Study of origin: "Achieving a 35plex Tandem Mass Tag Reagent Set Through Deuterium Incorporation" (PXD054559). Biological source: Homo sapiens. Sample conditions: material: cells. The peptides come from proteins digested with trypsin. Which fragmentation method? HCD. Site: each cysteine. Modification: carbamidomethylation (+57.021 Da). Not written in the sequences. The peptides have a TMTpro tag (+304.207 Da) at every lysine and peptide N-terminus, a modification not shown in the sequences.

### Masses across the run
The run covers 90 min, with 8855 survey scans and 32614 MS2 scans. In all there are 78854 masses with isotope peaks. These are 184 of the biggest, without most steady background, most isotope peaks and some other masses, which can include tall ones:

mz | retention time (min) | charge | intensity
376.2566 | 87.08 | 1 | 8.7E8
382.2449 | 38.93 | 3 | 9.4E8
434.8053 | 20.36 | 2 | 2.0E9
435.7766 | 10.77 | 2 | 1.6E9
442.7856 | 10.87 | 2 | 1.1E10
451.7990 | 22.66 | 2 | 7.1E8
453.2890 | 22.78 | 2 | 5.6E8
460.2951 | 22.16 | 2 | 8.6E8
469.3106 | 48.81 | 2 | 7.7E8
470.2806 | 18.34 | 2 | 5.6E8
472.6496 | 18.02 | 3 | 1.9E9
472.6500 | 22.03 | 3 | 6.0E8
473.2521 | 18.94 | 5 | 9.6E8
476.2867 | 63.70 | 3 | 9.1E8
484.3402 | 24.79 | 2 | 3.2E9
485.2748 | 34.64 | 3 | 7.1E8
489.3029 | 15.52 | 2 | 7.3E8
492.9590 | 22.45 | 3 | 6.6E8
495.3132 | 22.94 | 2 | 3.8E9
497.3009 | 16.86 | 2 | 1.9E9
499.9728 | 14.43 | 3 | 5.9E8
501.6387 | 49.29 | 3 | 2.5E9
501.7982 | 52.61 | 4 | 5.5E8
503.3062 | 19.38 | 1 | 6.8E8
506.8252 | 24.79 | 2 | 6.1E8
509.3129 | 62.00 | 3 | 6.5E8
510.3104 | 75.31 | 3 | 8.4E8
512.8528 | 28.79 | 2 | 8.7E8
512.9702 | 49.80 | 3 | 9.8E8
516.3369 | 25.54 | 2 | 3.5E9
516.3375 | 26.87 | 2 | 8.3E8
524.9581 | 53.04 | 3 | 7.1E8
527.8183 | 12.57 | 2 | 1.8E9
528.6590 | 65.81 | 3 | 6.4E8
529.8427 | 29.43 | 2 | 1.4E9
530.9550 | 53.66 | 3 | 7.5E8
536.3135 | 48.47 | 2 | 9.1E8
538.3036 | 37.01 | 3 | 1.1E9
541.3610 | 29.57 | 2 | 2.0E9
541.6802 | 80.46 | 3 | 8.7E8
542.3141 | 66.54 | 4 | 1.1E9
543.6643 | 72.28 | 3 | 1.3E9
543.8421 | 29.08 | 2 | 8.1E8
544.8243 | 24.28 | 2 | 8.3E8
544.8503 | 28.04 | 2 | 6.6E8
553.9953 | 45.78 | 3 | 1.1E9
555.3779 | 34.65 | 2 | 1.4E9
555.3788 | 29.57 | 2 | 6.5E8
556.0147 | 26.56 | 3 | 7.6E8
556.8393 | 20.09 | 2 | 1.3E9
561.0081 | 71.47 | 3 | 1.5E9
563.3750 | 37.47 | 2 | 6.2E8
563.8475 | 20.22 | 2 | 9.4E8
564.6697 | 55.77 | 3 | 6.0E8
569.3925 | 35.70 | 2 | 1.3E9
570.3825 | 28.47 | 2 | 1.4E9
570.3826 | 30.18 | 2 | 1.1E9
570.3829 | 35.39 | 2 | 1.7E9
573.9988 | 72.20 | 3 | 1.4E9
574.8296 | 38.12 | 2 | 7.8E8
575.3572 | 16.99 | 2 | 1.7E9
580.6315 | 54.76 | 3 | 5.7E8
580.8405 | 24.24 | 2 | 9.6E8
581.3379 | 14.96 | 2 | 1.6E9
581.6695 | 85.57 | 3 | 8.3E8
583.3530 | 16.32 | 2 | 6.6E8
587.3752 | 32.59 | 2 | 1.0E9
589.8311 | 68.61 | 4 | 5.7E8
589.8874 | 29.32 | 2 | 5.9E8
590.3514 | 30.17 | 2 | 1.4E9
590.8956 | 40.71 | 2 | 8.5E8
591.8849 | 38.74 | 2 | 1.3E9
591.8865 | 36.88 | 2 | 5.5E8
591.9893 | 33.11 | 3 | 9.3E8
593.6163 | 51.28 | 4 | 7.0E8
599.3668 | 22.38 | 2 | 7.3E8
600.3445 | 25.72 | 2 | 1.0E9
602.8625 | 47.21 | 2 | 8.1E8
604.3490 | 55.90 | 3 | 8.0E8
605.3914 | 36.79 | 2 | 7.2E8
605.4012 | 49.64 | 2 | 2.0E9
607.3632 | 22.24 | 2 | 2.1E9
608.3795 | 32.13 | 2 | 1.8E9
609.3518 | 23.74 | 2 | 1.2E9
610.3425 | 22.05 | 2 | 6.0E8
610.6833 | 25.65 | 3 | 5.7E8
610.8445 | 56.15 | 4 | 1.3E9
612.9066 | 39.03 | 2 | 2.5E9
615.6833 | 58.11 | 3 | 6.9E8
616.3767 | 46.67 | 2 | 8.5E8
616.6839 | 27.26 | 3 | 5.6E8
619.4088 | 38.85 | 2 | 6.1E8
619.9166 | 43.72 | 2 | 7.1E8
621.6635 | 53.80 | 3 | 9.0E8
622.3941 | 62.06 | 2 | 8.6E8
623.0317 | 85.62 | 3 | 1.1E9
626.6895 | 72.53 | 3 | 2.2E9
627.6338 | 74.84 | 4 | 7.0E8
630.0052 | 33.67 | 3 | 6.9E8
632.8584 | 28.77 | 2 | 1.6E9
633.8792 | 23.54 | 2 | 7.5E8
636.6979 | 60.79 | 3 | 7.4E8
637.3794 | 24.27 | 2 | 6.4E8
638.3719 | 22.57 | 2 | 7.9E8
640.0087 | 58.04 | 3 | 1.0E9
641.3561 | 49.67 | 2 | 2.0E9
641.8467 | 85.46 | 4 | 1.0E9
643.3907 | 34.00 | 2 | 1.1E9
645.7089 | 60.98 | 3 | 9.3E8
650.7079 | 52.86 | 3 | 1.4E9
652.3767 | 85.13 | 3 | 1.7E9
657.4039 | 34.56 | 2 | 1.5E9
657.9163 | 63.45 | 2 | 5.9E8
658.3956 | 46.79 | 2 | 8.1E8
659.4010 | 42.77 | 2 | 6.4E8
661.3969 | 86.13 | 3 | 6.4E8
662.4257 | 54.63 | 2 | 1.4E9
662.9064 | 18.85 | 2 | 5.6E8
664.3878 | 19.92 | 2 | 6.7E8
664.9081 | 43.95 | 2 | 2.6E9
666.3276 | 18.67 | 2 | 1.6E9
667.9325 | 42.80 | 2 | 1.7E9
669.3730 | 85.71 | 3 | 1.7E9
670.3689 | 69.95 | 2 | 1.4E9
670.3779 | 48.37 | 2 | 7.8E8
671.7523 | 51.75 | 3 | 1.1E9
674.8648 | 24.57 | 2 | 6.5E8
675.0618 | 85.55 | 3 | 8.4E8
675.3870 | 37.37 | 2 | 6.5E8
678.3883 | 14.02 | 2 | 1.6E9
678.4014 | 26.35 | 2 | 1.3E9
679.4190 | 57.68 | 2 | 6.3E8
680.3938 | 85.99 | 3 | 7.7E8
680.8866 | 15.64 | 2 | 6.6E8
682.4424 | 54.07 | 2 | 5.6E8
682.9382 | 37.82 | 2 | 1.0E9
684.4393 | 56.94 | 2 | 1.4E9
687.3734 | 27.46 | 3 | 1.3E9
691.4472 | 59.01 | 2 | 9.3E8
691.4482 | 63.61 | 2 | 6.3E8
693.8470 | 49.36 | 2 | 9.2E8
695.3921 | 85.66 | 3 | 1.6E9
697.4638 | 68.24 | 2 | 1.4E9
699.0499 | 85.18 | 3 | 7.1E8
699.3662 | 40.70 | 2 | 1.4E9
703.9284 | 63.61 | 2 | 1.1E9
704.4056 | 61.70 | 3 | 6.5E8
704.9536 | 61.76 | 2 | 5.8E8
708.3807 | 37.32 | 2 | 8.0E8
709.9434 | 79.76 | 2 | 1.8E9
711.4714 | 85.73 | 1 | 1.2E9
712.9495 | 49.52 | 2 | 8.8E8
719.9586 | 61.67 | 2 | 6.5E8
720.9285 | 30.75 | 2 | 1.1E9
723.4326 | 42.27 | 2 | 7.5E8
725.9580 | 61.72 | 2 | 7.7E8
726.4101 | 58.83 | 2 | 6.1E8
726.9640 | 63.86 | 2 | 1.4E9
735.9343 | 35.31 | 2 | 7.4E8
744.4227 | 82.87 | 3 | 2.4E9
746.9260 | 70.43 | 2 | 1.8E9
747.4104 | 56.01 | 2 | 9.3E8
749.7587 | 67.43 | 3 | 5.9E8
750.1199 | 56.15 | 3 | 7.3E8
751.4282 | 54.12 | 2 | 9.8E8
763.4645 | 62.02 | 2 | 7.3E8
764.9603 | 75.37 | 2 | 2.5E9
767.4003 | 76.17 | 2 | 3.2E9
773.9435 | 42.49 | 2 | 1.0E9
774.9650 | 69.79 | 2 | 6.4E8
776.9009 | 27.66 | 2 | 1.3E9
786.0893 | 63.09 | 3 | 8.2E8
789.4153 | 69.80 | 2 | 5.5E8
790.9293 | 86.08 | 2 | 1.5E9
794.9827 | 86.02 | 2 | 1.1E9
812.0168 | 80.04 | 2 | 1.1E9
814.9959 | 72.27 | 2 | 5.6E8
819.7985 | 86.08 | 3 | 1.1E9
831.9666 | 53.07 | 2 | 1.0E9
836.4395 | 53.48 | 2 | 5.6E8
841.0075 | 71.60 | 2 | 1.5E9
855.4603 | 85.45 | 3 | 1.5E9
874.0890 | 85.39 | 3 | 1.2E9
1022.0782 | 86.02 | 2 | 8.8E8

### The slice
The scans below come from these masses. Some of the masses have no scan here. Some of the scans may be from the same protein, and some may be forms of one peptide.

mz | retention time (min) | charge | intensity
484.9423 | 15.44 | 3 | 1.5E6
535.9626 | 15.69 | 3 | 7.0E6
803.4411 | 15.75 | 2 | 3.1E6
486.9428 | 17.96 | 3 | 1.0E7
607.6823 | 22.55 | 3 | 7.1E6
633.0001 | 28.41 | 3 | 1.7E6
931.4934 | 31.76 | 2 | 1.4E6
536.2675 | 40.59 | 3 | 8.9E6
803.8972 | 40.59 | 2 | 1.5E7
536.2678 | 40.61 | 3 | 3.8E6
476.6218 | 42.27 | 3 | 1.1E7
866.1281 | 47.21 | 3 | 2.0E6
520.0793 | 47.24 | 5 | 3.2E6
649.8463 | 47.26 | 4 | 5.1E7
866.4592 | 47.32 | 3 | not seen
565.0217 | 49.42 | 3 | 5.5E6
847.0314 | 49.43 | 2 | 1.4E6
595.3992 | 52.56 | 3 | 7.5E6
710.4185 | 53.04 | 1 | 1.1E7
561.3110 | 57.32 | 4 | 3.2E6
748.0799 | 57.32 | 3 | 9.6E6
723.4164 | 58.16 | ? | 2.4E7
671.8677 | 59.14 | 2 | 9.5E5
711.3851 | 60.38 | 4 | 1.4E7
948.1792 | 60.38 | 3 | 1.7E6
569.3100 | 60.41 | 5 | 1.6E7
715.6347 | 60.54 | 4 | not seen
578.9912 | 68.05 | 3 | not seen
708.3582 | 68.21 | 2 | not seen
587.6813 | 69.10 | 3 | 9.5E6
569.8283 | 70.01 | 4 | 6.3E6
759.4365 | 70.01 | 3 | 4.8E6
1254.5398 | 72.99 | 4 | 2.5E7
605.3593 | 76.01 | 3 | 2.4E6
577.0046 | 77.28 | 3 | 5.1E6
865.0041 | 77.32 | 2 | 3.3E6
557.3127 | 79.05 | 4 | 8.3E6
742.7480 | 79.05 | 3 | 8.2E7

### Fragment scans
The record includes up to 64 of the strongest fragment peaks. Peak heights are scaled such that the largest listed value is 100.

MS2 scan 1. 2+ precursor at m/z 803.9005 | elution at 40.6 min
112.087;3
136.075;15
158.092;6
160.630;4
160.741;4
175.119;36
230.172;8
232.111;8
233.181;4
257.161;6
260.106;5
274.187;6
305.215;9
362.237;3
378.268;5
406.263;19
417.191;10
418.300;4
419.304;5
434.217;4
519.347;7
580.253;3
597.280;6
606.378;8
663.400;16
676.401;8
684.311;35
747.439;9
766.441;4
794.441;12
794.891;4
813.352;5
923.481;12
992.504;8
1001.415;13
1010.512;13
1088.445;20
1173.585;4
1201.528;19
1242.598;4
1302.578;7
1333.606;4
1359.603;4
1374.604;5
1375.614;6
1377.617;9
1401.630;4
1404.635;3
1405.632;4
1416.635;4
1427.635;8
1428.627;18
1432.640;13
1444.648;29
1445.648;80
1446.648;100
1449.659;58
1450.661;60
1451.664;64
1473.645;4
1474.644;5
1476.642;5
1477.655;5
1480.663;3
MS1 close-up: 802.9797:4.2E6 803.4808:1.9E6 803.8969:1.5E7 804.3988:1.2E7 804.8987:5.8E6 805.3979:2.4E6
Peak identities:
* 112.09 = imm(R-NH3)
* 136.08 = imm(Y)
* 158.09 = y1-NH3
* 175.12 = y1
* 257.16 = y2-NH3
* 274.19 = y2
* 305.22 = intact tag
* 378.27 = a1
* 406.26 = b1
* 417.19 = y3-NH3
* 434.22 = y3
* 519.35 = b2
* 580.25 = y4-NH3
* 597.28 = y4
* 606.38 = b3
* 663.40 = b4
* 684.31 = y5
* 766.44 = a5
* 794.44 = b5
* 794.89 = p-H2O 2+
* 813.35 = y6
* 923.48 = b6
* 992.50 = b7-H2O
* 1001.42 = y8
* 1010.51 = b7
* 1088.45 = y9
* 1173.59 = b8
* 1201.53 = y10
* 1333.61 = b9
Leading candidate: TLSGMESYCVR (prob. 0.99)

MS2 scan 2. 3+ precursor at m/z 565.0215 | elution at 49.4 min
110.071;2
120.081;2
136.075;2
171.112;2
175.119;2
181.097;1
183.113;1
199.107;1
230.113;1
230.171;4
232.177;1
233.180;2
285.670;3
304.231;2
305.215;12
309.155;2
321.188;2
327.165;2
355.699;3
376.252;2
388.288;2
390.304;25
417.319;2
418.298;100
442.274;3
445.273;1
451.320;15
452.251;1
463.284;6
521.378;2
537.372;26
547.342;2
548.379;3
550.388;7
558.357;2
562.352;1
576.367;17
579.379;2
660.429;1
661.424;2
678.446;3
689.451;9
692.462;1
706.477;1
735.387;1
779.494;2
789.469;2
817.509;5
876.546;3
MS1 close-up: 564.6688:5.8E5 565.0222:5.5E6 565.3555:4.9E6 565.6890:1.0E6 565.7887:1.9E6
Peak identities:
* 305.22 = intact tag
* 309.16 = int(QPT-H2O)
* 327.17 = int(QPT)
* 376.25 = b1
* 445.27 = b2-H2O
* 451.32 = y1
* 463.28 = b2
* 550.39 = y2
* 558.36 = b3-H2O
* 576.37 = b3
* 661.42 = y3-NH3
* 678.45 = y3
* 689.45 = b4
* 779.49 = y4
* 817.51 = b5
* 876.55 = y5
Leading candidate: ASLIQPTQVK (prob. 0.99)

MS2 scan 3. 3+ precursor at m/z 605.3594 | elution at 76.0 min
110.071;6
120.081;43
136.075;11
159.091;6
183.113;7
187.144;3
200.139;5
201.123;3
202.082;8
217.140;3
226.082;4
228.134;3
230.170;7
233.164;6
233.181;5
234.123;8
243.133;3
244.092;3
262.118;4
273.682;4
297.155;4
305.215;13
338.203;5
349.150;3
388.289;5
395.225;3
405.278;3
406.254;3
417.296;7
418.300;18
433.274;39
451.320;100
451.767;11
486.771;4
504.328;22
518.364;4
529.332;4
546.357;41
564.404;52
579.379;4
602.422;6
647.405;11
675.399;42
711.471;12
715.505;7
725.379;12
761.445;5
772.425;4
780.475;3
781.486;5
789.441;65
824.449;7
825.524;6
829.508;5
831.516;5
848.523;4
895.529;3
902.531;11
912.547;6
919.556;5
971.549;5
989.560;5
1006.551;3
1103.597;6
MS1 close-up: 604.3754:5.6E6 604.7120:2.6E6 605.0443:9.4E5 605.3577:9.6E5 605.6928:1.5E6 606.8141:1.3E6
Peak identities:
* 120.08 = imm(F)
* 183.11 = int(LS-H2O)
* 200.14 = int(NL-CO)
* 201.12 = int(LS)
* 202.08 = int(SN)
* 226.08 = int(EN-H2O)
* 228.13 = int(NL)
* 234.12 = int(NF-CO)
* 243.13 = int(LE)
* 244.09 = int(EN)
* 262.12 = int(NF)
* 305.22 = intact tag
* 349.15 = int(SNF)
* 405.28 = a1
* 433.27 = b1
* 451.32 = y1
* 518.36 = a2
* 529.33 = b2-NH3
* 546.36 = b2
* 564.40 = y2
* 647.41 = a3
* 675.40 = b3
* 711.47 = y3
* 761.45 = a4
* 789.44 = b4
* 895.53 = y5-NH3
* 902.53 = b5
* 912.55 = y5
* 971.55 = b6-H2O
* 989.56 = b6
* 1103.60 = b7
Leading candidate: QLENLSNFIK (prob. 0.99)

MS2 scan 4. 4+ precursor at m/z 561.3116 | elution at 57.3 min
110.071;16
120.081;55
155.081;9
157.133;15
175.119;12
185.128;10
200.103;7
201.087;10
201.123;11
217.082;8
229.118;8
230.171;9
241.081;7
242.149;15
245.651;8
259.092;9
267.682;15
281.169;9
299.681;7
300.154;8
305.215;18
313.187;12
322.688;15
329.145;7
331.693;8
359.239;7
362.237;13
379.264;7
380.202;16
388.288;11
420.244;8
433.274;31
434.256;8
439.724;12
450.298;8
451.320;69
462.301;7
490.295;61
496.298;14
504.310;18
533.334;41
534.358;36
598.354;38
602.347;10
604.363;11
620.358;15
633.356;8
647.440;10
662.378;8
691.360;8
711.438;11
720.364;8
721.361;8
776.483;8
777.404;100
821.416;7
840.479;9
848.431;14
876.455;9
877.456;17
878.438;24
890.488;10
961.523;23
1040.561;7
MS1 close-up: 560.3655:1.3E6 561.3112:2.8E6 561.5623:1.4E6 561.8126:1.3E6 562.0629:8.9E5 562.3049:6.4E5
Peak identities:
* 267.68 = y2-CH4SO 2+
* 299.68 = y2 2+
* 300.15 = int(DIA)
* 305.22 = intact tag
* 313.19 = int(AIQ)
* 329.15 = int(QAE)
* 362.24 = b1
* 451.32 = y1
* 462.30 = a2
* 490.30 = b2
* 533.33 = a3
* 534.36 = y2-CH4SO
* 598.35 = y2
* 647.44 = y3-CH4SO
* 662.38 = b4
* 711.44 = y3
* 776.48 = y4-CH4SO
* 777.40 = b5
* 840.48 = y4
* 890.49 = b6
* 961.52 = b7
* 1040.56 = y6
Leading candidate: GQATDIAIQAEEIM[Oxidation]K (prob. 0.99)

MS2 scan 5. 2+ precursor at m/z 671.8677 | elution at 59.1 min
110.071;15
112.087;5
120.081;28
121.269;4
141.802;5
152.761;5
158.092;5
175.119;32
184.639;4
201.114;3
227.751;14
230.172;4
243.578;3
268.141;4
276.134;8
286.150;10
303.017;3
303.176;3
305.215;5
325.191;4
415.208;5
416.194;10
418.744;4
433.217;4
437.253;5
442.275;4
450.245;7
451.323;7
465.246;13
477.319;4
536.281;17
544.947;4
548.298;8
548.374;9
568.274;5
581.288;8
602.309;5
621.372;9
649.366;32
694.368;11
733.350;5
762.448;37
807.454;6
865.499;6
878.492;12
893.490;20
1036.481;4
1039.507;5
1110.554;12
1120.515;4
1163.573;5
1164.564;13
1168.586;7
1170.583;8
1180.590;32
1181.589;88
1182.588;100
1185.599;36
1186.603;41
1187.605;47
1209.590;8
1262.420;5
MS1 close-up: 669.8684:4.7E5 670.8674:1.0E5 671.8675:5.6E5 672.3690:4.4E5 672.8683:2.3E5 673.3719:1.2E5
Peak identities:
* 112.09 = imm(R-NH3)
* 120.08 = imm(F)
* 158.09 = y1-NH3
* 175.12 = y1
* 286.15 = y2-NH3
* 303.18 = y2
* 305.22 = intact tag
* 433.22 = y3-NH3
* 437.25 = a1
* 450.25 = y3
* 465.25 = b1
* 536.28 = b2
* 581.29 = y4
* 621.37 = a3
* 649.37 = b3
* 694.37 = y5
* 762.45 = b4
* 807.45 = y6
* 865.50 = a5
* 878.49 = y7
* 893.49 = b5
Leading candidate: CAILMFQR (prob. 0.99)

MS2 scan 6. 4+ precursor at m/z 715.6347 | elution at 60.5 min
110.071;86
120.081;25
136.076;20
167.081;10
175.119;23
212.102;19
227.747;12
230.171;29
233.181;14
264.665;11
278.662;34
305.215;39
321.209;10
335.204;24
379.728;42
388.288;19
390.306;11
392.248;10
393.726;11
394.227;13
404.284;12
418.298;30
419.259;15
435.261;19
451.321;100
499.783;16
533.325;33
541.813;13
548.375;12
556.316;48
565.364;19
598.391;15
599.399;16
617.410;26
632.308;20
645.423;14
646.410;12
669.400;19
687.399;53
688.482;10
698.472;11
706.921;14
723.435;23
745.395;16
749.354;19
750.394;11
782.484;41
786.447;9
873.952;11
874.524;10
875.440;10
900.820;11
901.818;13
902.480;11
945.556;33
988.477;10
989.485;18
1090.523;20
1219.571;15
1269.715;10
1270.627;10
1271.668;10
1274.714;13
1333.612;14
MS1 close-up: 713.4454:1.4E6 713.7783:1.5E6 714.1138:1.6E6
Peak identities:
* 110.07 = imm(H)
* 278.66 = b2 2+
* 305.22 = intact tag
* 335.20 = b3 2+
* 419.26 = b1
* 451.32 = y1
* 556.32 = b2
* 565.36 = y2
* 669.40 = b3
* 723.44 = y4
* 782.48 = b4
Leading candidate: NHILPPMDHSTISLQM[Oxidation]GTNK with an M+1 precursor (prob. 0.55) / NHILPPM[Oxidation]DHSTISLQMGTNK with an M+1 precursor (prob. 0.35)
Too few site-determining ions to place the modification firmly.

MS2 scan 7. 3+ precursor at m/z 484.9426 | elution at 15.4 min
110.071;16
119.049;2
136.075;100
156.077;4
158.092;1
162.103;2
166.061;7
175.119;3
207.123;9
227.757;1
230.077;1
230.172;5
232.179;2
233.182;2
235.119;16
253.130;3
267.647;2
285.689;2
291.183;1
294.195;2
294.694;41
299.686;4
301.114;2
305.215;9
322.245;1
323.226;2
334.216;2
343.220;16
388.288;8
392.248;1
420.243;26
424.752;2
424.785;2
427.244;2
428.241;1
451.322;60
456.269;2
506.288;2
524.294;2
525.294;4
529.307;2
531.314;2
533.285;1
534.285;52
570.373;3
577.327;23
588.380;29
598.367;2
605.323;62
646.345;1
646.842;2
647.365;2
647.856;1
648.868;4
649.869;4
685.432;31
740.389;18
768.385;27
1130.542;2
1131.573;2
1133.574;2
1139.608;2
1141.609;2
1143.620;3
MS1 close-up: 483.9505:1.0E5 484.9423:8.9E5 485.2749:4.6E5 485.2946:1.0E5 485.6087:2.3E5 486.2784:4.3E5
Peak identities:
* 110.07 = imm(H)
* 136.08 = imm(Y)
* 207.12 = int(PH-CO)
* 235.12 = int(PH)
* 294.69 = y2 2+
* 305.22 = intact tag
* 343.22 = y3 2+
* 392.25 = a1
* 420.24 = b1
* 424.75 = y4 2+
* 451.32 = y1
* 506.29 = a2
* 534.29 = b2
* 570.37 = y2-H2O
* 577.33 = a3
* 588.38 = y2
* 605.32 = b3
* 685.43 = y3
* 740.39 = a4
* 768.39 = b4
Leading candidate: N[Deamidated]NAYPHK (prob. 0.98)

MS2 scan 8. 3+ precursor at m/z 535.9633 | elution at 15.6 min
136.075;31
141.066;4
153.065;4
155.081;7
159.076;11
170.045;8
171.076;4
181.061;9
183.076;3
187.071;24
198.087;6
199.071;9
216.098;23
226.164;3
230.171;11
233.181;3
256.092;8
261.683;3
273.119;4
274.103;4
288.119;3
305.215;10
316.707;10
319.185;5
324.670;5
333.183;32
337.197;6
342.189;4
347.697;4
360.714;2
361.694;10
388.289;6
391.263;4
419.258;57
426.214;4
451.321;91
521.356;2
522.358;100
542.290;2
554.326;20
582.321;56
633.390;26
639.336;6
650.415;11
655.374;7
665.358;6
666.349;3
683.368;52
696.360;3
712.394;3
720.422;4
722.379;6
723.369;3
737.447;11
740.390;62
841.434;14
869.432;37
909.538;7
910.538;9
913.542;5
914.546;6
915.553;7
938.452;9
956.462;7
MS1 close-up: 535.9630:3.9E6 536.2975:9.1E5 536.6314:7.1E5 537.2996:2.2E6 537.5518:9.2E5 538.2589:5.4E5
Peak identities:
* 136.08 = imm(Y)
* 141.07 = int(TG-H2O)
* 159.08 = int(TG)
* 187.07 = int(GE)
* 198.09 = int(SQ-H2O)
* 216.10 = int(SQ)
* 226.16 = y1 2+
* 256.09 = int(GES-H2O)
* 261.68 = y2 2+
* 274.10 = int(GES)
* 288.12 = int(TGE)
* 305.22 = intact tag
* 342.19 = y7 3+
* 360.71 = y4-NH3 2+
* 391.26 = a1
* 419.26 = b1
* 451.32 = y1
* 522.36 = y2
* 554.33 = a2
* 582.32 = b2
* 633.39 = y3-NH3
* 650.42 = y3
* 655.37 = a3
* 665.36 = b3-H2O
* 683.37 = b3
* 712.39 = a4
* 720.42 = y4-NH3
* 722.38 = b4-H2O
* 723.37 = b4-NH3
* 737.45 = y4
* 740.39 = b4
* 841.43 = a5
* 869.43 = b5
* 938.45 = b6-H2O
* 956.46 = b6
Leading candidate: NYTGESQAK (prob. 0.99)

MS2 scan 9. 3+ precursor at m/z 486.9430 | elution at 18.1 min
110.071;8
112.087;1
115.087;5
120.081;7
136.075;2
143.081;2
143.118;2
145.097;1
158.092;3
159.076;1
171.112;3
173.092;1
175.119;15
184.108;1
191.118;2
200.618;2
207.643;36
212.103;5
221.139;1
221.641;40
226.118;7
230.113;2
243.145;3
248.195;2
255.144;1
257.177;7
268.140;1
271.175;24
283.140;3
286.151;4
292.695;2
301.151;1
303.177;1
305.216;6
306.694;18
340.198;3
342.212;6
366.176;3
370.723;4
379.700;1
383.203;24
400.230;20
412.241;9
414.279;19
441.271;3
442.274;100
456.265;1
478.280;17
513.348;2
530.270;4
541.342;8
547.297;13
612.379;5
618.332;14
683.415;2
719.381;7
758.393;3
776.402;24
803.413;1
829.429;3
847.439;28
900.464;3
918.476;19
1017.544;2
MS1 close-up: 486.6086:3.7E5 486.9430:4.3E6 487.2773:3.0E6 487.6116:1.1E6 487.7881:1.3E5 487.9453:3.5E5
Peak identities:
* 110.07 = imm(H)
* 112.09 = imm(R-NH3)
* 115.09 = int(AA-CO)
* 120.08 = imm(F)
* 143.08 = int(AA)
* 143.12 = int(VA-CO)
* 145.10 = int(TA-CO)
* 158.09 = y1-NH3
* 159.08 = int(GT)
* 171.11 = int(VA)
* 173.09 = int(TA)
* 175.12 = y1
* 200.62 = y3 2+
* 212.10 = int(AGT-H2O)
* 221.64 = b1 2+
* 226.12 = int(PQ)
* 230.11 = int(AGT)
* 271.18 = b2 2+
* 286.15 = y2-NH3
* 301.15 = int(AAGT)
* 303.18 = y2
* 305.22 = intact tag
* 306.69 = b3 2+
* 342.21 = b4 2+
* 370.72 = b5 2+
* 379.70 = y7-H2O 2+
* 383.20 = y3-NH3
* 400.23 = y3
* 412.24 = b6-H2O 2+
* 414.28 = a1
* 442.27 = b1
* 513.35 = a2
* 530.27 = y4-NH3
* 541.34 = b2
* 547.30 = y4
* 612.38 = b3
* 618.33 = y5
* 683.42 = b4
* 719.38 = y6
* 758.39 = y7-H2O
* 776.40 = y7
* 829.43 = y8-H2O
* 847.44 = y8
* 900.46 = y9-H2O
* 918.48 = y9
* 1017.54 = y10
Leading candidate: HVAAGTAFPQR (prob. 0.99)

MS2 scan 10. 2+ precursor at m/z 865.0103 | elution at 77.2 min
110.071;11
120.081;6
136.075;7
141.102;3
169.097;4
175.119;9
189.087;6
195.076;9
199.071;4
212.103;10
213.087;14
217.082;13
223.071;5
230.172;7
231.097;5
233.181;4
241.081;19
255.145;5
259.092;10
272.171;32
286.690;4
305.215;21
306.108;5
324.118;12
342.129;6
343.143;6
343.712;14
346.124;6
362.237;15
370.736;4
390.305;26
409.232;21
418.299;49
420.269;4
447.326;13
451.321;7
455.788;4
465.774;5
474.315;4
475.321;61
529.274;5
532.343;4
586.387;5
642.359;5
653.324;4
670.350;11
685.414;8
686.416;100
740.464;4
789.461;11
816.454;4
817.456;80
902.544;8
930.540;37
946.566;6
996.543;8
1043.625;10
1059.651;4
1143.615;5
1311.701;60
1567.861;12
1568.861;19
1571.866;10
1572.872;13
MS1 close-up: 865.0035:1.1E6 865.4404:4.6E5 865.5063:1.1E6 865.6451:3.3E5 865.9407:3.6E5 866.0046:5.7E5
Peak identities:
* 120.08 = imm(F)
* 175.12 = y1
* 255.15 = y2-NH3
* 272.17 = y2
* 305.22 = intact tag
* 390.31 = a1
* 418.30 = b1
* 529.27 = int(PAFGGV)
* 586.39 = b3
* 653.32 = y6-NH3
* 670.35 = y6
* 946.57 = b7
* 996.54 = y10
* 1059.65 = b8
* 1143.62 = y11
* 1311.70 = y13
Leading candidate: LPAFGGVIPATEPR (prob. 0.90)

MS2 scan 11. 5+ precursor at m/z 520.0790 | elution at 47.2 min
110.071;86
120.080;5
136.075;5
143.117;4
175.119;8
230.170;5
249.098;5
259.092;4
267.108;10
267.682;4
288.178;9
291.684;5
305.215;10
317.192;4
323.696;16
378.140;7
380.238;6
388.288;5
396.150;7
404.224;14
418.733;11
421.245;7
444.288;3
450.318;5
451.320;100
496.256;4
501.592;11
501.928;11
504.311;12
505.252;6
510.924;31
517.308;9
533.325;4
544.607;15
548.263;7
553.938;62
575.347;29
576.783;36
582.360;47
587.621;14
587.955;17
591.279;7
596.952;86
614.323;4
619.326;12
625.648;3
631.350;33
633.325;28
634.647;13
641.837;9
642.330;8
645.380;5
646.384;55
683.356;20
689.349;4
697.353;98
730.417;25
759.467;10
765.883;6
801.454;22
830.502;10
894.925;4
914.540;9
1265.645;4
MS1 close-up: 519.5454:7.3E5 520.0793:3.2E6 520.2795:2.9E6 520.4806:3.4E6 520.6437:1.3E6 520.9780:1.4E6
Peak identities:
* 110.07 = imm(H)
* 136.08 = imm(Y)
* 249.10 = int(HE-H2O)
* 259.09 = int(EE)
* 267.11 = int(HE)
* 291.68 = y2 2+
* 305.22 = intact tag
* 378.14 = int(HEE-H2O)
* 396.15 = int(HEE)
* 418.73 = b4 2+
* 451.32 = y1
* 510.92 = b10 3+
* 553.94 = b11 3+
* 576.78 = b7 2+
* 582.36 = y2
* 596.95 = b12 3+
* 633.33 = b8 2+
* 634.65 = b13 3+
* 697.35 = b9 2+
* 765.88 = b10 2+
* 894.93 = b12 2+
* 1265.65 = b8
Leading candidate: RPYDSDNLQHEELLMK (prob. 0.99)

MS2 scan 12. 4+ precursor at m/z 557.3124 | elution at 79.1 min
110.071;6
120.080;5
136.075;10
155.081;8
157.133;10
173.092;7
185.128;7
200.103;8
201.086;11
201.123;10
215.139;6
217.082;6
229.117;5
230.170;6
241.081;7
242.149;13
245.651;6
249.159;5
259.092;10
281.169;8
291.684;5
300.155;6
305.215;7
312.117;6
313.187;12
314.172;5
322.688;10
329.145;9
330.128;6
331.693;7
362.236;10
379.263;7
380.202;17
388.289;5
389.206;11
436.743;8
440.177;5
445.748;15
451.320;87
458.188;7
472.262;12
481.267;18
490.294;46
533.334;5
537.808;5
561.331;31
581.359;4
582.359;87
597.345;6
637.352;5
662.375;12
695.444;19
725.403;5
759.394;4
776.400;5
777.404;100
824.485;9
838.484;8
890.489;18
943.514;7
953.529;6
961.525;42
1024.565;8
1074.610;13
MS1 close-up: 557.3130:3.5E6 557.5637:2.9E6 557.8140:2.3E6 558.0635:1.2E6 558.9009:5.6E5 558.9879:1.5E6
Against scan 4, the neutral mass is about 16.00 Da lighter. Shared peaks include that scan's b1, b2, b4, b5, b6, b7 and y1. Moved by the same mass, divided by the ion's charge: scan 4's y2 to 582.36, y2 2+ to 291.68, y3 to 695.44, y4 to 824.49, y6 to 1024.57.
Peak identities:
* 155.08 = int(AT-H2O)
* 157.13 = int(IA-CO)
* 173.09 = int(AT)
* 185.13 = int(IA)
* 200.10 = int(QA)
* 201.09 = int(AE)
* 201.12 = int(DI-CO)
* 217.08 = int(TD)
* 229.12 = int(DI)
* 241.08 = int(EE-H2O)
* 242.15 = int(IQ)
* 259.09 = int(EE)
* 291.68 = y2 2+
* 300.16 = int(DIA)
* 305.22 = intact tag
* 312.12 = int(AEE-H2O)
* 313.19 = int(AIQ)
* 329.15 = int(QAE)
* 330.13 = int(AEE)
* 362.24 = b1
* 451.32 = y1
* 458.19 = int(QAEE)
* 490.29 = b2
* 533.33 = a3
* 561.33 = b3
* 582.36 = y2
* 662.38 = b4
* 695.44 = y3
* 759.39 = b5-H2O
* 777.40 = b5
* 824.49 = y4
* 890.49 = b6
* 943.51 = b7-H2O
* 953.53 = y5
* 961.53 = b7
* 1024.57 = y6
* 1074.61 = b8
Leading candidate: GQATDIAIQAEEIMK (prob. 0.99)

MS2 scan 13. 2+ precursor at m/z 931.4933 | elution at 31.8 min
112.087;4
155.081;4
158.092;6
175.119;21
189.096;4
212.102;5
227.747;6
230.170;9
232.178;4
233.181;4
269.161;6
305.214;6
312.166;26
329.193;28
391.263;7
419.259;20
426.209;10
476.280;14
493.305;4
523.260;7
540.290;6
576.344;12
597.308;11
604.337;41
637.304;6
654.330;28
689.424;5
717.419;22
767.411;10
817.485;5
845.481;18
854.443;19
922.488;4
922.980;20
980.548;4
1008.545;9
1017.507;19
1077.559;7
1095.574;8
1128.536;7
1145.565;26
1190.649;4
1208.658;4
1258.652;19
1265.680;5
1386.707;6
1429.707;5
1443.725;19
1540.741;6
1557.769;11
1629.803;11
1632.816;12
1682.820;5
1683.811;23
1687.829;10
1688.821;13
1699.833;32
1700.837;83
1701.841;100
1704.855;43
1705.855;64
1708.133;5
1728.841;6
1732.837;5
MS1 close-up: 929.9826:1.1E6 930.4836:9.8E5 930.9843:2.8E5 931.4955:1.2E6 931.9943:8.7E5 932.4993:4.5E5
Peak identities:
* 112.09 = imm(R-NH3)
* 155.08 = int(GP)
* 158.09 = y1-NH3
* 175.12 = y1
* 212.10 = int(PN)
* 305.21 = intact tag
* 312.17 = y3-NH3
* 329.19 = y3
* 391.26 = a1
* 419.26 = b1
* 426.21 = y4-NH3
* 476.28 = b2
* 523.26 = y5-NH3
* 540.29 = y5
* 576.34 = a3
* 597.31 = y6
* 604.34 = b3
* 637.30 = y7-NH3
* 654.33 = y7
* 689.42 = a4
* 717.42 = b4
* 767.41 = y8
* 817.49 = a5
* 845.48 = b5
* 854.44 = y9
* 922.49 = p-H2O 2+
* 922.98 = p-NH3 2+
* 980.55 = a6
* 1008.55 = b6
* 1017.51 = y10
* 1077.56 = b7-H2O
* 1095.57 = b7
* 1128.54 = y11-NH3
* 1145.57 = y11
* 1190.65 = b8-H2O
* 1208.66 = b8
* 1258.65 = y12
* 1265.68 = b9
* 1386.71 = y13
* 1443.73 = y14
Leading candidate: NGQIQYSIGGPNPGR (prob. 0.99)

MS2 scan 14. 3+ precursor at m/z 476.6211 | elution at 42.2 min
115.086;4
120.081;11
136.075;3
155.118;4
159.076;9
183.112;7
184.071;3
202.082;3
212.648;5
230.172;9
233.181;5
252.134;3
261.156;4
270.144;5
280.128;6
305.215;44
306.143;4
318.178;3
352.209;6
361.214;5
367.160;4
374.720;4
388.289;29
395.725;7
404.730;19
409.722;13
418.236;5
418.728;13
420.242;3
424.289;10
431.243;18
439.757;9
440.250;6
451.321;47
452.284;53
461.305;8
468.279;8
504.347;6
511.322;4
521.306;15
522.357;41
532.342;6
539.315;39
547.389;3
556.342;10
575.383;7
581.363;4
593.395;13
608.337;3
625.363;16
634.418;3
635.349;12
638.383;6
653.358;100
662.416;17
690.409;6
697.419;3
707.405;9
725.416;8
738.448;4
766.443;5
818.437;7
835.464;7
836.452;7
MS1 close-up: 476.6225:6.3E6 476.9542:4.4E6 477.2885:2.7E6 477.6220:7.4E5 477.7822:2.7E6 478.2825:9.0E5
Peak identities: no ion series assigned
Leading candidate: unassigned

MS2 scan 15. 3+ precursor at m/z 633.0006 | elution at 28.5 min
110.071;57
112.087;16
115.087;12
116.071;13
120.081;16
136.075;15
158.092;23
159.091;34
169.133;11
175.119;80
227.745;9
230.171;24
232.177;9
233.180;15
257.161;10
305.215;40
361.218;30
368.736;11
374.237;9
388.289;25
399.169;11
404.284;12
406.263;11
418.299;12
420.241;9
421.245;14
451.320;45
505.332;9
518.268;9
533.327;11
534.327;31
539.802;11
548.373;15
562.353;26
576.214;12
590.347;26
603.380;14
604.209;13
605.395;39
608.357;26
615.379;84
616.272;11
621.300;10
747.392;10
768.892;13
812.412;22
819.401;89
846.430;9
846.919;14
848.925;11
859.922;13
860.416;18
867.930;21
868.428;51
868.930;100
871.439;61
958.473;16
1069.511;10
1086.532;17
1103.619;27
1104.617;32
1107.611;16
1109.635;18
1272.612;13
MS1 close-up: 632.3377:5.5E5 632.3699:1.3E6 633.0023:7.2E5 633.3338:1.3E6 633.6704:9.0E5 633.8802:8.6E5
Peak identities:
* 112.09 = imm(R-NH3)
* 158.09 = y1-NH3
* 159.09 = imm(W)
* 175.12 = y1
* 257.16 = y2-NH3
* 305.22 = intact tag
* 361.22 = y3
* 406.26 = b1
* 539.80 = b6 2+
* 590.35 = b3-H2O
* 608.36 = b3
* 621.30 = y5
* 768.89 = b10 2+
* 812.41 = b11 2+
* 819.40 = y7
* 958.47 = y8-NH3
* 1086.53 = y9-NH3
* 1272.61 = y10-NH3
Leading candidate: TTTWQRPTMESVR (prob. 0.99)

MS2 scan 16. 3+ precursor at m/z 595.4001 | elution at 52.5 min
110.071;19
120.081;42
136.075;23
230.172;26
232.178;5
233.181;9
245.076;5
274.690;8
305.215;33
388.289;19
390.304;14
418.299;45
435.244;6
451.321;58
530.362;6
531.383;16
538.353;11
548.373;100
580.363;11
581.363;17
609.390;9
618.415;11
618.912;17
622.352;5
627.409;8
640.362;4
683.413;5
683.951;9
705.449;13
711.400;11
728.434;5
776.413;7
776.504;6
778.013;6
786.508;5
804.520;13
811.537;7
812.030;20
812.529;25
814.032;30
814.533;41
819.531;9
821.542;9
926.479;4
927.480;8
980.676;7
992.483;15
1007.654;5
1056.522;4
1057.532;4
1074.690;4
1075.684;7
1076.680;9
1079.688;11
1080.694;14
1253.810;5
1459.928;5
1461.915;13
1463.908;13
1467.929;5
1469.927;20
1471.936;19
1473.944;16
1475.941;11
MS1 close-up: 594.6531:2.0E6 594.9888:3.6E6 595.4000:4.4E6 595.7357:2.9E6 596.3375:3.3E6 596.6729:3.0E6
Peak identities:
* 274.69 = y2 2+
* 305.22 = intact tag
* 390.30 = a1
* 418.30 = b1
* 451.32 = y1
* 530.36 = y2-H2O
* 531.38 = b2
* 548.37 = y2
* 618.42 = b3
* 618.91 = b6 2+
* 627.41 = y6 2+
* 683.95 = y7 2+
* 705.45 = b4
* 786.51 = b5-H2O
* 804.52 = b5
* 980.68 = y3
* 1253.81 = y6
Leading candidate: LLSSVKPK (prob. 0.99)

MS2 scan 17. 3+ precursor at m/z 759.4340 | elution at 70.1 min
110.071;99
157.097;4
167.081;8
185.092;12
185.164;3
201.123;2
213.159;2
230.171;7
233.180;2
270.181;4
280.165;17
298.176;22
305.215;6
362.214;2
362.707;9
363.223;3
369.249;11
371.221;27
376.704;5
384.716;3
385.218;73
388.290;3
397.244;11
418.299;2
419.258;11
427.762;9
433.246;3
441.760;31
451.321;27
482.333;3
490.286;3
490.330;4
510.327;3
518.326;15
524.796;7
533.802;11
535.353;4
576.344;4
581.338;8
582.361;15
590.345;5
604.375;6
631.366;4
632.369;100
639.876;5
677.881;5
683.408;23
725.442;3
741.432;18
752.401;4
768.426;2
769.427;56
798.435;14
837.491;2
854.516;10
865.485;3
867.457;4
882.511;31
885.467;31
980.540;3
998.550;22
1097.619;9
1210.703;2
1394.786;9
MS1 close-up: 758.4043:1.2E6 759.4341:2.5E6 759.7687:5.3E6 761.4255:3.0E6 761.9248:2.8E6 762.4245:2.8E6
Peak identities:
* 110.07 = imm(H)
* 157.10 = int(PS-CO)
* 167.08 = int(PS-H2O)
* 185.09 = int(PS)
* 185.16 = int(LV-CO)
* 201.12 = int(SL)
* 213.16 = int(LV)
* 280.17 = int(LPS-H2O)
* 298.18 = int(LPS)
* 305.22 = intact tag
* 376.70 = b4-NH3 2+
* 385.22 = b4 2+
* 397.24 = int(PSLV)
* 419.26 = b1
* 433.25 = b5-NH3 2+
* 441.76 = b5 2+
* 451.32 = y1
* 490.29 = b6 2+
* 490.33 = a2
* 510.33 = int(PSLVL)
* 518.33 = b2
* 524.80 = b7-H2O 2+
* 533.80 = b7 2+
* 581.34 = b8-H2O 2+
* 582.36 = y2
* 590.35 = b8 2+
* 604.38 = a3
* 631.37 = b9-NH3 2+
* 632.37 = b3
* 639.88 = b9 2+
* 683.41 = y3
* 741.43 = a4
* 752.40 = b4-NH3
* 769.43 = b4
* 798.44 = y4
* 854.52 = a5
* 865.49 = b5-NH3
* 867.46 = y5-H2O
* 882.51 = b5
* 885.47 = y5
* 980.54 = y6-H2O
* 998.55 = y6
* 1097.62 = y7
* 1210.70 = y8
* 1394.79 = y10
Leading candidate: NVNHLPSLVLSDTMK (prob. 0.99)

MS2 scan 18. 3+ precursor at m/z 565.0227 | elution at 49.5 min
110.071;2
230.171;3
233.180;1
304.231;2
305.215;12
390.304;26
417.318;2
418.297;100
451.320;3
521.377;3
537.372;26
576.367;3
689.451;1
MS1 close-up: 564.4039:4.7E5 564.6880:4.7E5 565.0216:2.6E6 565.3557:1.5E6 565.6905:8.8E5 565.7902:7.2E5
The same precursor as scan 2 and at about the same time. Shared peaks include that scan's b3, b4 and y1.
Peak identities:
* 305.22 = intact tag
* 451.32 = y1
* 576.37 = b3
* 689.45 = b4
Leading candidate: ASLIQPTQVK (prob. 0.90)

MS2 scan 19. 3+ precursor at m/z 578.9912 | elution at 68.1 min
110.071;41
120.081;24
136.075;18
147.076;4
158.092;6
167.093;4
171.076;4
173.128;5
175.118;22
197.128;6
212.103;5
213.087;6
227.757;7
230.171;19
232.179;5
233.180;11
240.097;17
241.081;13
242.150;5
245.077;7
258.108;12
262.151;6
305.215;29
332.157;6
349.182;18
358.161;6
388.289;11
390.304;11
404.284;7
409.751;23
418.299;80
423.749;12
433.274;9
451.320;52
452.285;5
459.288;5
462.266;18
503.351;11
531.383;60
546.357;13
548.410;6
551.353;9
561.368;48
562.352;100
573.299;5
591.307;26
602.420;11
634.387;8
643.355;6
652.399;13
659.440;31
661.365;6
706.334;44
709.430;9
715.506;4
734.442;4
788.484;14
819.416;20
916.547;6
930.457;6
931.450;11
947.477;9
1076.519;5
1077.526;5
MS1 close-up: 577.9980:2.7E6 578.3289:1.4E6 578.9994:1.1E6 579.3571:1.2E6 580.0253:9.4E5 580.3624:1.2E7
Peak identities:
* 158.09 = y1-NH3
* 175.12 = y1
* 262.15 = y2
* 305.22 = intact tag
* 332.16 = y3-NH3
* 349.18 = y3
* 358.16 = int(LDE)
* 390.30 = a1
* 418.30 = b1
* 462.27 = y4
* 531.38 = b2
* 573.30 = y5-H2O
* 591.31 = y5
* 659.44 = b3
* 706.33 = y6
* 788.48 = b4
* 819.42 = y7
* 916.55 = b5
* 930.46 = y8-NH3
* 947.48 = y8
* 1076.52 = y9
* 1077.53 = y9 13C
Leading candidate: LLQEQLDEISSR (prob. 0.99)

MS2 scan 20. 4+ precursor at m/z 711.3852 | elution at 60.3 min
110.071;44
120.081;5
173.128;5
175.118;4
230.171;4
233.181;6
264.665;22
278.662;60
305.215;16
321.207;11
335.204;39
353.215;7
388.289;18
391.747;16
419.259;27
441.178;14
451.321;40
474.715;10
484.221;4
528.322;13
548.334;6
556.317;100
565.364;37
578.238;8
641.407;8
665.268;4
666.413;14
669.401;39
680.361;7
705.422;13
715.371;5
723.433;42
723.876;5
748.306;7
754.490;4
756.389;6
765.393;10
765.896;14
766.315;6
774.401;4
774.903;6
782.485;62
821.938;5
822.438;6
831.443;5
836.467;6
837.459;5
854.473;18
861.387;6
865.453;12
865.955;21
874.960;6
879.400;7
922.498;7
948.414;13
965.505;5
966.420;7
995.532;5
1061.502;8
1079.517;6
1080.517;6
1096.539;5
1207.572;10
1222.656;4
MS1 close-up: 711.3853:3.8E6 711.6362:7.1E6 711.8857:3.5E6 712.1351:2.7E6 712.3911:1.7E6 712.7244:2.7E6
Peak identities:
* 110.07 = imm(H)
* 278.66 = b2 2+
* 305.22 = intact tag
* 335.20 = b3 2+
* 353.22 = y4-H2O 2+
* 391.75 = b4 2+
* 419.26 = b1
* 441.18 = int(PPMD)
* 451.32 = y1
* 528.32 = a2
* 548.33 = y2-NH3
* 556.32 = b2
* 565.36 = y2
* 578.24 = int(PPMDH)
* 641.41 = a3
* 665.27 = int(PPMDHS)
* 666.41 = y3
* 669.40 = b3
* 680.36 = b9 2+
* 705.42 = y4-H2O
* 715.37 = b10-NH3 2+
* 723.43 = y4
* 723.88 = b10 2+
* 754.49 = a4
* 765.39 = b11-H2O 2+
* 765.90 = b11-NH3 2+
* 774.40 = b11 2+
* 774.90 = b11 2+ 13C
* 782.49 = b4
* 821.94 = b12-H2O 2+
* 822.44 = b12-NH3 2+
* 836.47 = y5-H2O
* 854.47 = y5
* 865.45 = b13-H2O 2+
* 865.96 = b13-NH3 2+
* 922.50 = b14-NH3 2+
* 965.51 = y6-NH3
* 1222.66 = b8
Leading candidate: NHILPPMDHSTISLQMGTNK (prob. 0.99)

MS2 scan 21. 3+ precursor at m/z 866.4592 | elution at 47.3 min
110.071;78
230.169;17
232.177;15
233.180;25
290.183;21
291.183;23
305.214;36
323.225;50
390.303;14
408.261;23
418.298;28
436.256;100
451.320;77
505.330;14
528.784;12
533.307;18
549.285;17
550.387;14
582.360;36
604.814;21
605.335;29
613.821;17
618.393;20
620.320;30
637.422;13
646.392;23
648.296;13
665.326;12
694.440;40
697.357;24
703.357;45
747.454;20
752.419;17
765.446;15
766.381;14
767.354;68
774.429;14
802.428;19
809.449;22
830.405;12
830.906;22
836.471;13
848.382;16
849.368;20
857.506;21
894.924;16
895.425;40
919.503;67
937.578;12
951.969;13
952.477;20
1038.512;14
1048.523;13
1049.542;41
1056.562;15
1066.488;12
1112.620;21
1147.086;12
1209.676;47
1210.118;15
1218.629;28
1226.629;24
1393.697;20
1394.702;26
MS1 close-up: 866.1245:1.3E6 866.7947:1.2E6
Peak identities:
* 110.07 = imm(H)
* 305.21 = intact tag
* 451.32 = y1
* 582.36 = y2
* 697.36 = b9 2+
* 830.41 = b11 2+
* 830.91 = b11 2+ 13C
* 836.47 = b4
* 894.92 = b12 2+
* 895.43 = b12 2+ 13C
* 937.58 = y5
* 1038.51 = b6
* 1393.70 = b9
* 1394.70 = b9 13C
Leading candidate: RPYDSDNLQHEELLMK with an M+1 precursor (prob. 0.60) / RPYDSDNLQ[Deamidated]HEELLMK (prob. 0.05)
A deamidated peptide is hard to tell from a heavier isotope of the unmodified one.

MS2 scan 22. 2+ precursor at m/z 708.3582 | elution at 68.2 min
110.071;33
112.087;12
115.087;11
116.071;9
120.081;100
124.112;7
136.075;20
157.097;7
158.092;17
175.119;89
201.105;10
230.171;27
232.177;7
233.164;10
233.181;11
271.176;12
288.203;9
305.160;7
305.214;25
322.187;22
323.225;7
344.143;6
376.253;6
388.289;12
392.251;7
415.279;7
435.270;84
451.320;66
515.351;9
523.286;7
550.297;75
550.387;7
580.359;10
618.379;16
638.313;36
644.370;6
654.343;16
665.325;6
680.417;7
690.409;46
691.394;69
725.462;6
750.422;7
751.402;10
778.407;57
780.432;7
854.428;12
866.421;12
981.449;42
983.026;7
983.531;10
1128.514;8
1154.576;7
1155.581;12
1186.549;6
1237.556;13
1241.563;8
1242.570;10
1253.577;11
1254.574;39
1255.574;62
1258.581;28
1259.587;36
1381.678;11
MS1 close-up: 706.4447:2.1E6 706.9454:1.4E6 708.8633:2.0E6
Peak identities:
* 112.09 = imm(R-NH3)
* 120.08 = imm(F)
* 158.09 = y1-NH3
* 175.12 = y1
* 271.18 = y2-NH3
* 288.20 = y2
* 305.21 = intact tag
* 344.14 = int(DID)
* 435.27 = y3
* 523.29 = b2
* 550.30 = y4
* 638.31 = b3
* 665.33 = y5
* 751.40 = b4
* 778.41 = y6
* 866.42 = b5
* 981.45 = b6
* 1128.51 = b7
Leading candidate: SMDIDDFIR (prob. 0.99)

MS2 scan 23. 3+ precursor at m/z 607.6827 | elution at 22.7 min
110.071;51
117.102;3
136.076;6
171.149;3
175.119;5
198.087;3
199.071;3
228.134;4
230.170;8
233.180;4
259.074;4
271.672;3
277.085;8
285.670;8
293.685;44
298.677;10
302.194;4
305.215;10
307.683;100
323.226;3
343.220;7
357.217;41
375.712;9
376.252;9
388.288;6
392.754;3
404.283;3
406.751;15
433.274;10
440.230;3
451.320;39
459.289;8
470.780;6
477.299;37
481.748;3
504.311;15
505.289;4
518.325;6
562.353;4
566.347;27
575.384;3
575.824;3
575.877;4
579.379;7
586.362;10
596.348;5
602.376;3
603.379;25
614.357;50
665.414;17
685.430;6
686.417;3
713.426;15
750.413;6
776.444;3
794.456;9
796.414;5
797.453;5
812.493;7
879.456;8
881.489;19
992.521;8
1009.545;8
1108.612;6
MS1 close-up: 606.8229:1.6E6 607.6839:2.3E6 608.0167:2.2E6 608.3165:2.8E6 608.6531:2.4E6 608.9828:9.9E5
Peak identities:
* 110.07 = imm(H)
* 228.13 = int(VQ)
* 298.68 = b3-H2O 2+
* 305.22 = intact tag
* 307.68 = b3 2+
* 357.22 = b4 2+
* 376.25 = b1
* 406.75 = b5 2+
* 451.32 = y1
* 459.29 = b2-H2O
* 470.78 = b6 2+
* 477.30 = b2
* 505.29 = b7-H2O 2+
* 566.35 = y2
* 586.36 = a3
* 596.35 = b3-H2O
* 614.36 = b3
* 665.41 = y3
* 685.43 = a4
* 713.43 = b4
* 776.44 = y4-H2O
* 794.46 = y4
* 812.49 = b5
* 881.49 = y5
* 992.52 = y6-NH3
* 1009.55 = y6
* 1108.61 = y7
Leading candidate: ATHVVQSEVDK (prob. 0.99)

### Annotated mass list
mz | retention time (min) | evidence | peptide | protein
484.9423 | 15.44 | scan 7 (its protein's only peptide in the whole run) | N[Deamidated]NAYPHK | NHLRC2 (rests on one peptide)
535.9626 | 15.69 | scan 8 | NYTGESQAK | CCDC117
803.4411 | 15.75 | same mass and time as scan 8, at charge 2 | NYTGESQAK | CCDC117
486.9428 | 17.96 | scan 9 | HVAAGTAFPQR | CCDC117
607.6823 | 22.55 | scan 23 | ATHVVQSEVDK | ELMOD2
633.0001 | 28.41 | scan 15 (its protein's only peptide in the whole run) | TTTWQRPTMESVR | WWP1 (rests on one peptide)
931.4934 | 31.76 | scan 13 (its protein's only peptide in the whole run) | NGQIQYSIGGPNPGR | NHLRC2 (rests on one peptide)
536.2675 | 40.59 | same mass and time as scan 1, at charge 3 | TLSGMESYCVR | CCT4
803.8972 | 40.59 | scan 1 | TLSGMESYCVR | CCT4
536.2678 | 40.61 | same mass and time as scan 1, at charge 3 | TLSGMESYCVR | CCT4
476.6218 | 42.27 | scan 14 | unknown | -
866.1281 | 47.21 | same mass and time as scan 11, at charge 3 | RPYDSDNLQHEELLMK | ELMOD2
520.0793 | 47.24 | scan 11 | RPYDSDNLQHEELLMK | ELMOD2
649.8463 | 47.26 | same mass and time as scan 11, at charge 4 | RPYDSDNLQHEELLMK | ELMOD2
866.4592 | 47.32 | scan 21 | RPYDSDNLQHEELLMK with an M+1 precursor (uncertain) | ELMOD2, if the peptide is right
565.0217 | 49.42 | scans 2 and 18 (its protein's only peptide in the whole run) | ASLIQPTQVK | IFT88 (rests on one peptide)
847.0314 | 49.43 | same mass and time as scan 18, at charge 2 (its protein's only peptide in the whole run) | ASLIQPTQVK | IFT88 (rests on one peptide)
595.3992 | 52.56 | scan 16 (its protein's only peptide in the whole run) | LLSSVKPK | SYNRG (rests on one peptide)
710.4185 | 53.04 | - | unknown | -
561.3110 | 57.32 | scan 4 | GQATDIAIQAEEIM[Oxidation]K | CLPP
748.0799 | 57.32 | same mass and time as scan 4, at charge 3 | GQATDIAIQAEEIM[Oxidation]K | CLPP
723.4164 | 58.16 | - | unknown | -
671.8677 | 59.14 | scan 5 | CAILMFQR | DIMT1
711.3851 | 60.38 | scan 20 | NHILPPMDHSTISLQMGTNK | CNN2
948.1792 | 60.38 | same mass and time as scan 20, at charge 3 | NHILPPMDHSTISLQMGTNK | CNN2
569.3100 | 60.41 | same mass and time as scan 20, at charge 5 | NHILPPMDHSTISLQMGTNK | CNN2
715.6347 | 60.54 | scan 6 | NHILPPMDHSTISLQM[Oxidation]GTNK with an M+1 precursor (site uncertain) | CNN2
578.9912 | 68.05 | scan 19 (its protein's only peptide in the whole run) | LLQEQLDEISSR | ZFYVE26 (rests on one peptide)
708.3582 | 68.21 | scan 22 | SMDIDDFIR | DIMT1
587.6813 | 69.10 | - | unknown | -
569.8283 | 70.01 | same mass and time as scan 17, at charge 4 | NVNHLPSLVLSDTMK | CCDC117
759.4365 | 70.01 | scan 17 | NVNHLPSLVLSDTMK | CCDC117
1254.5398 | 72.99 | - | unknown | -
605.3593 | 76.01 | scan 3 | QLENLSNFIK | CNN2
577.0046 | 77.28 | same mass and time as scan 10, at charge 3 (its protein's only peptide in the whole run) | LPAFGGVIPATEPR | SNAPC4 (rests on one peptide)
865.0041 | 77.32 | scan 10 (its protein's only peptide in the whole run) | LPAFGGVIPATEPR | SNAPC4 (rests on one peptide)
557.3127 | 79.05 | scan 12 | GQATDIAIQAEEIMK | CLPP
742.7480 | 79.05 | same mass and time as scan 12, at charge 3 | GQATDIAIQAEEIMK | CLPP

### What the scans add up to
- Scans 3, 6 and 20: 2 peptides of Calponin-2 (CNN2, Q99439). These scans cover residues 84-93 and 195-214 of its 309 residues.
- Scans 5 and 22: 2 peptides of Dimethyladenosine transferase (DIMT1, Q9UNQ2). These scans cover residues 150-157 and 292-300 of its 313 residues.
- Scans 7 and 13: 2 peptides of NHL repeat-containing protein 2 (NHLRC2, Q8NBF2). These scans cover residues 254-268 and 400-406 of its 726 residues.
- Scans 8, 9 and 17: 3 peptides of Coiled-coil domain-containing protein 117 (CCDC117, Q8IWD4). These scans cover residues 168-182 and 230-249 of its 279 residues.
- Scans 11 and 23: 2 peptides of ELMO domain-containing protein 2 (ELMOD2, Q8IZ81). These scans cover residues 62-72 and 118-133 of its 293 residues. Scan 21 may belong here too.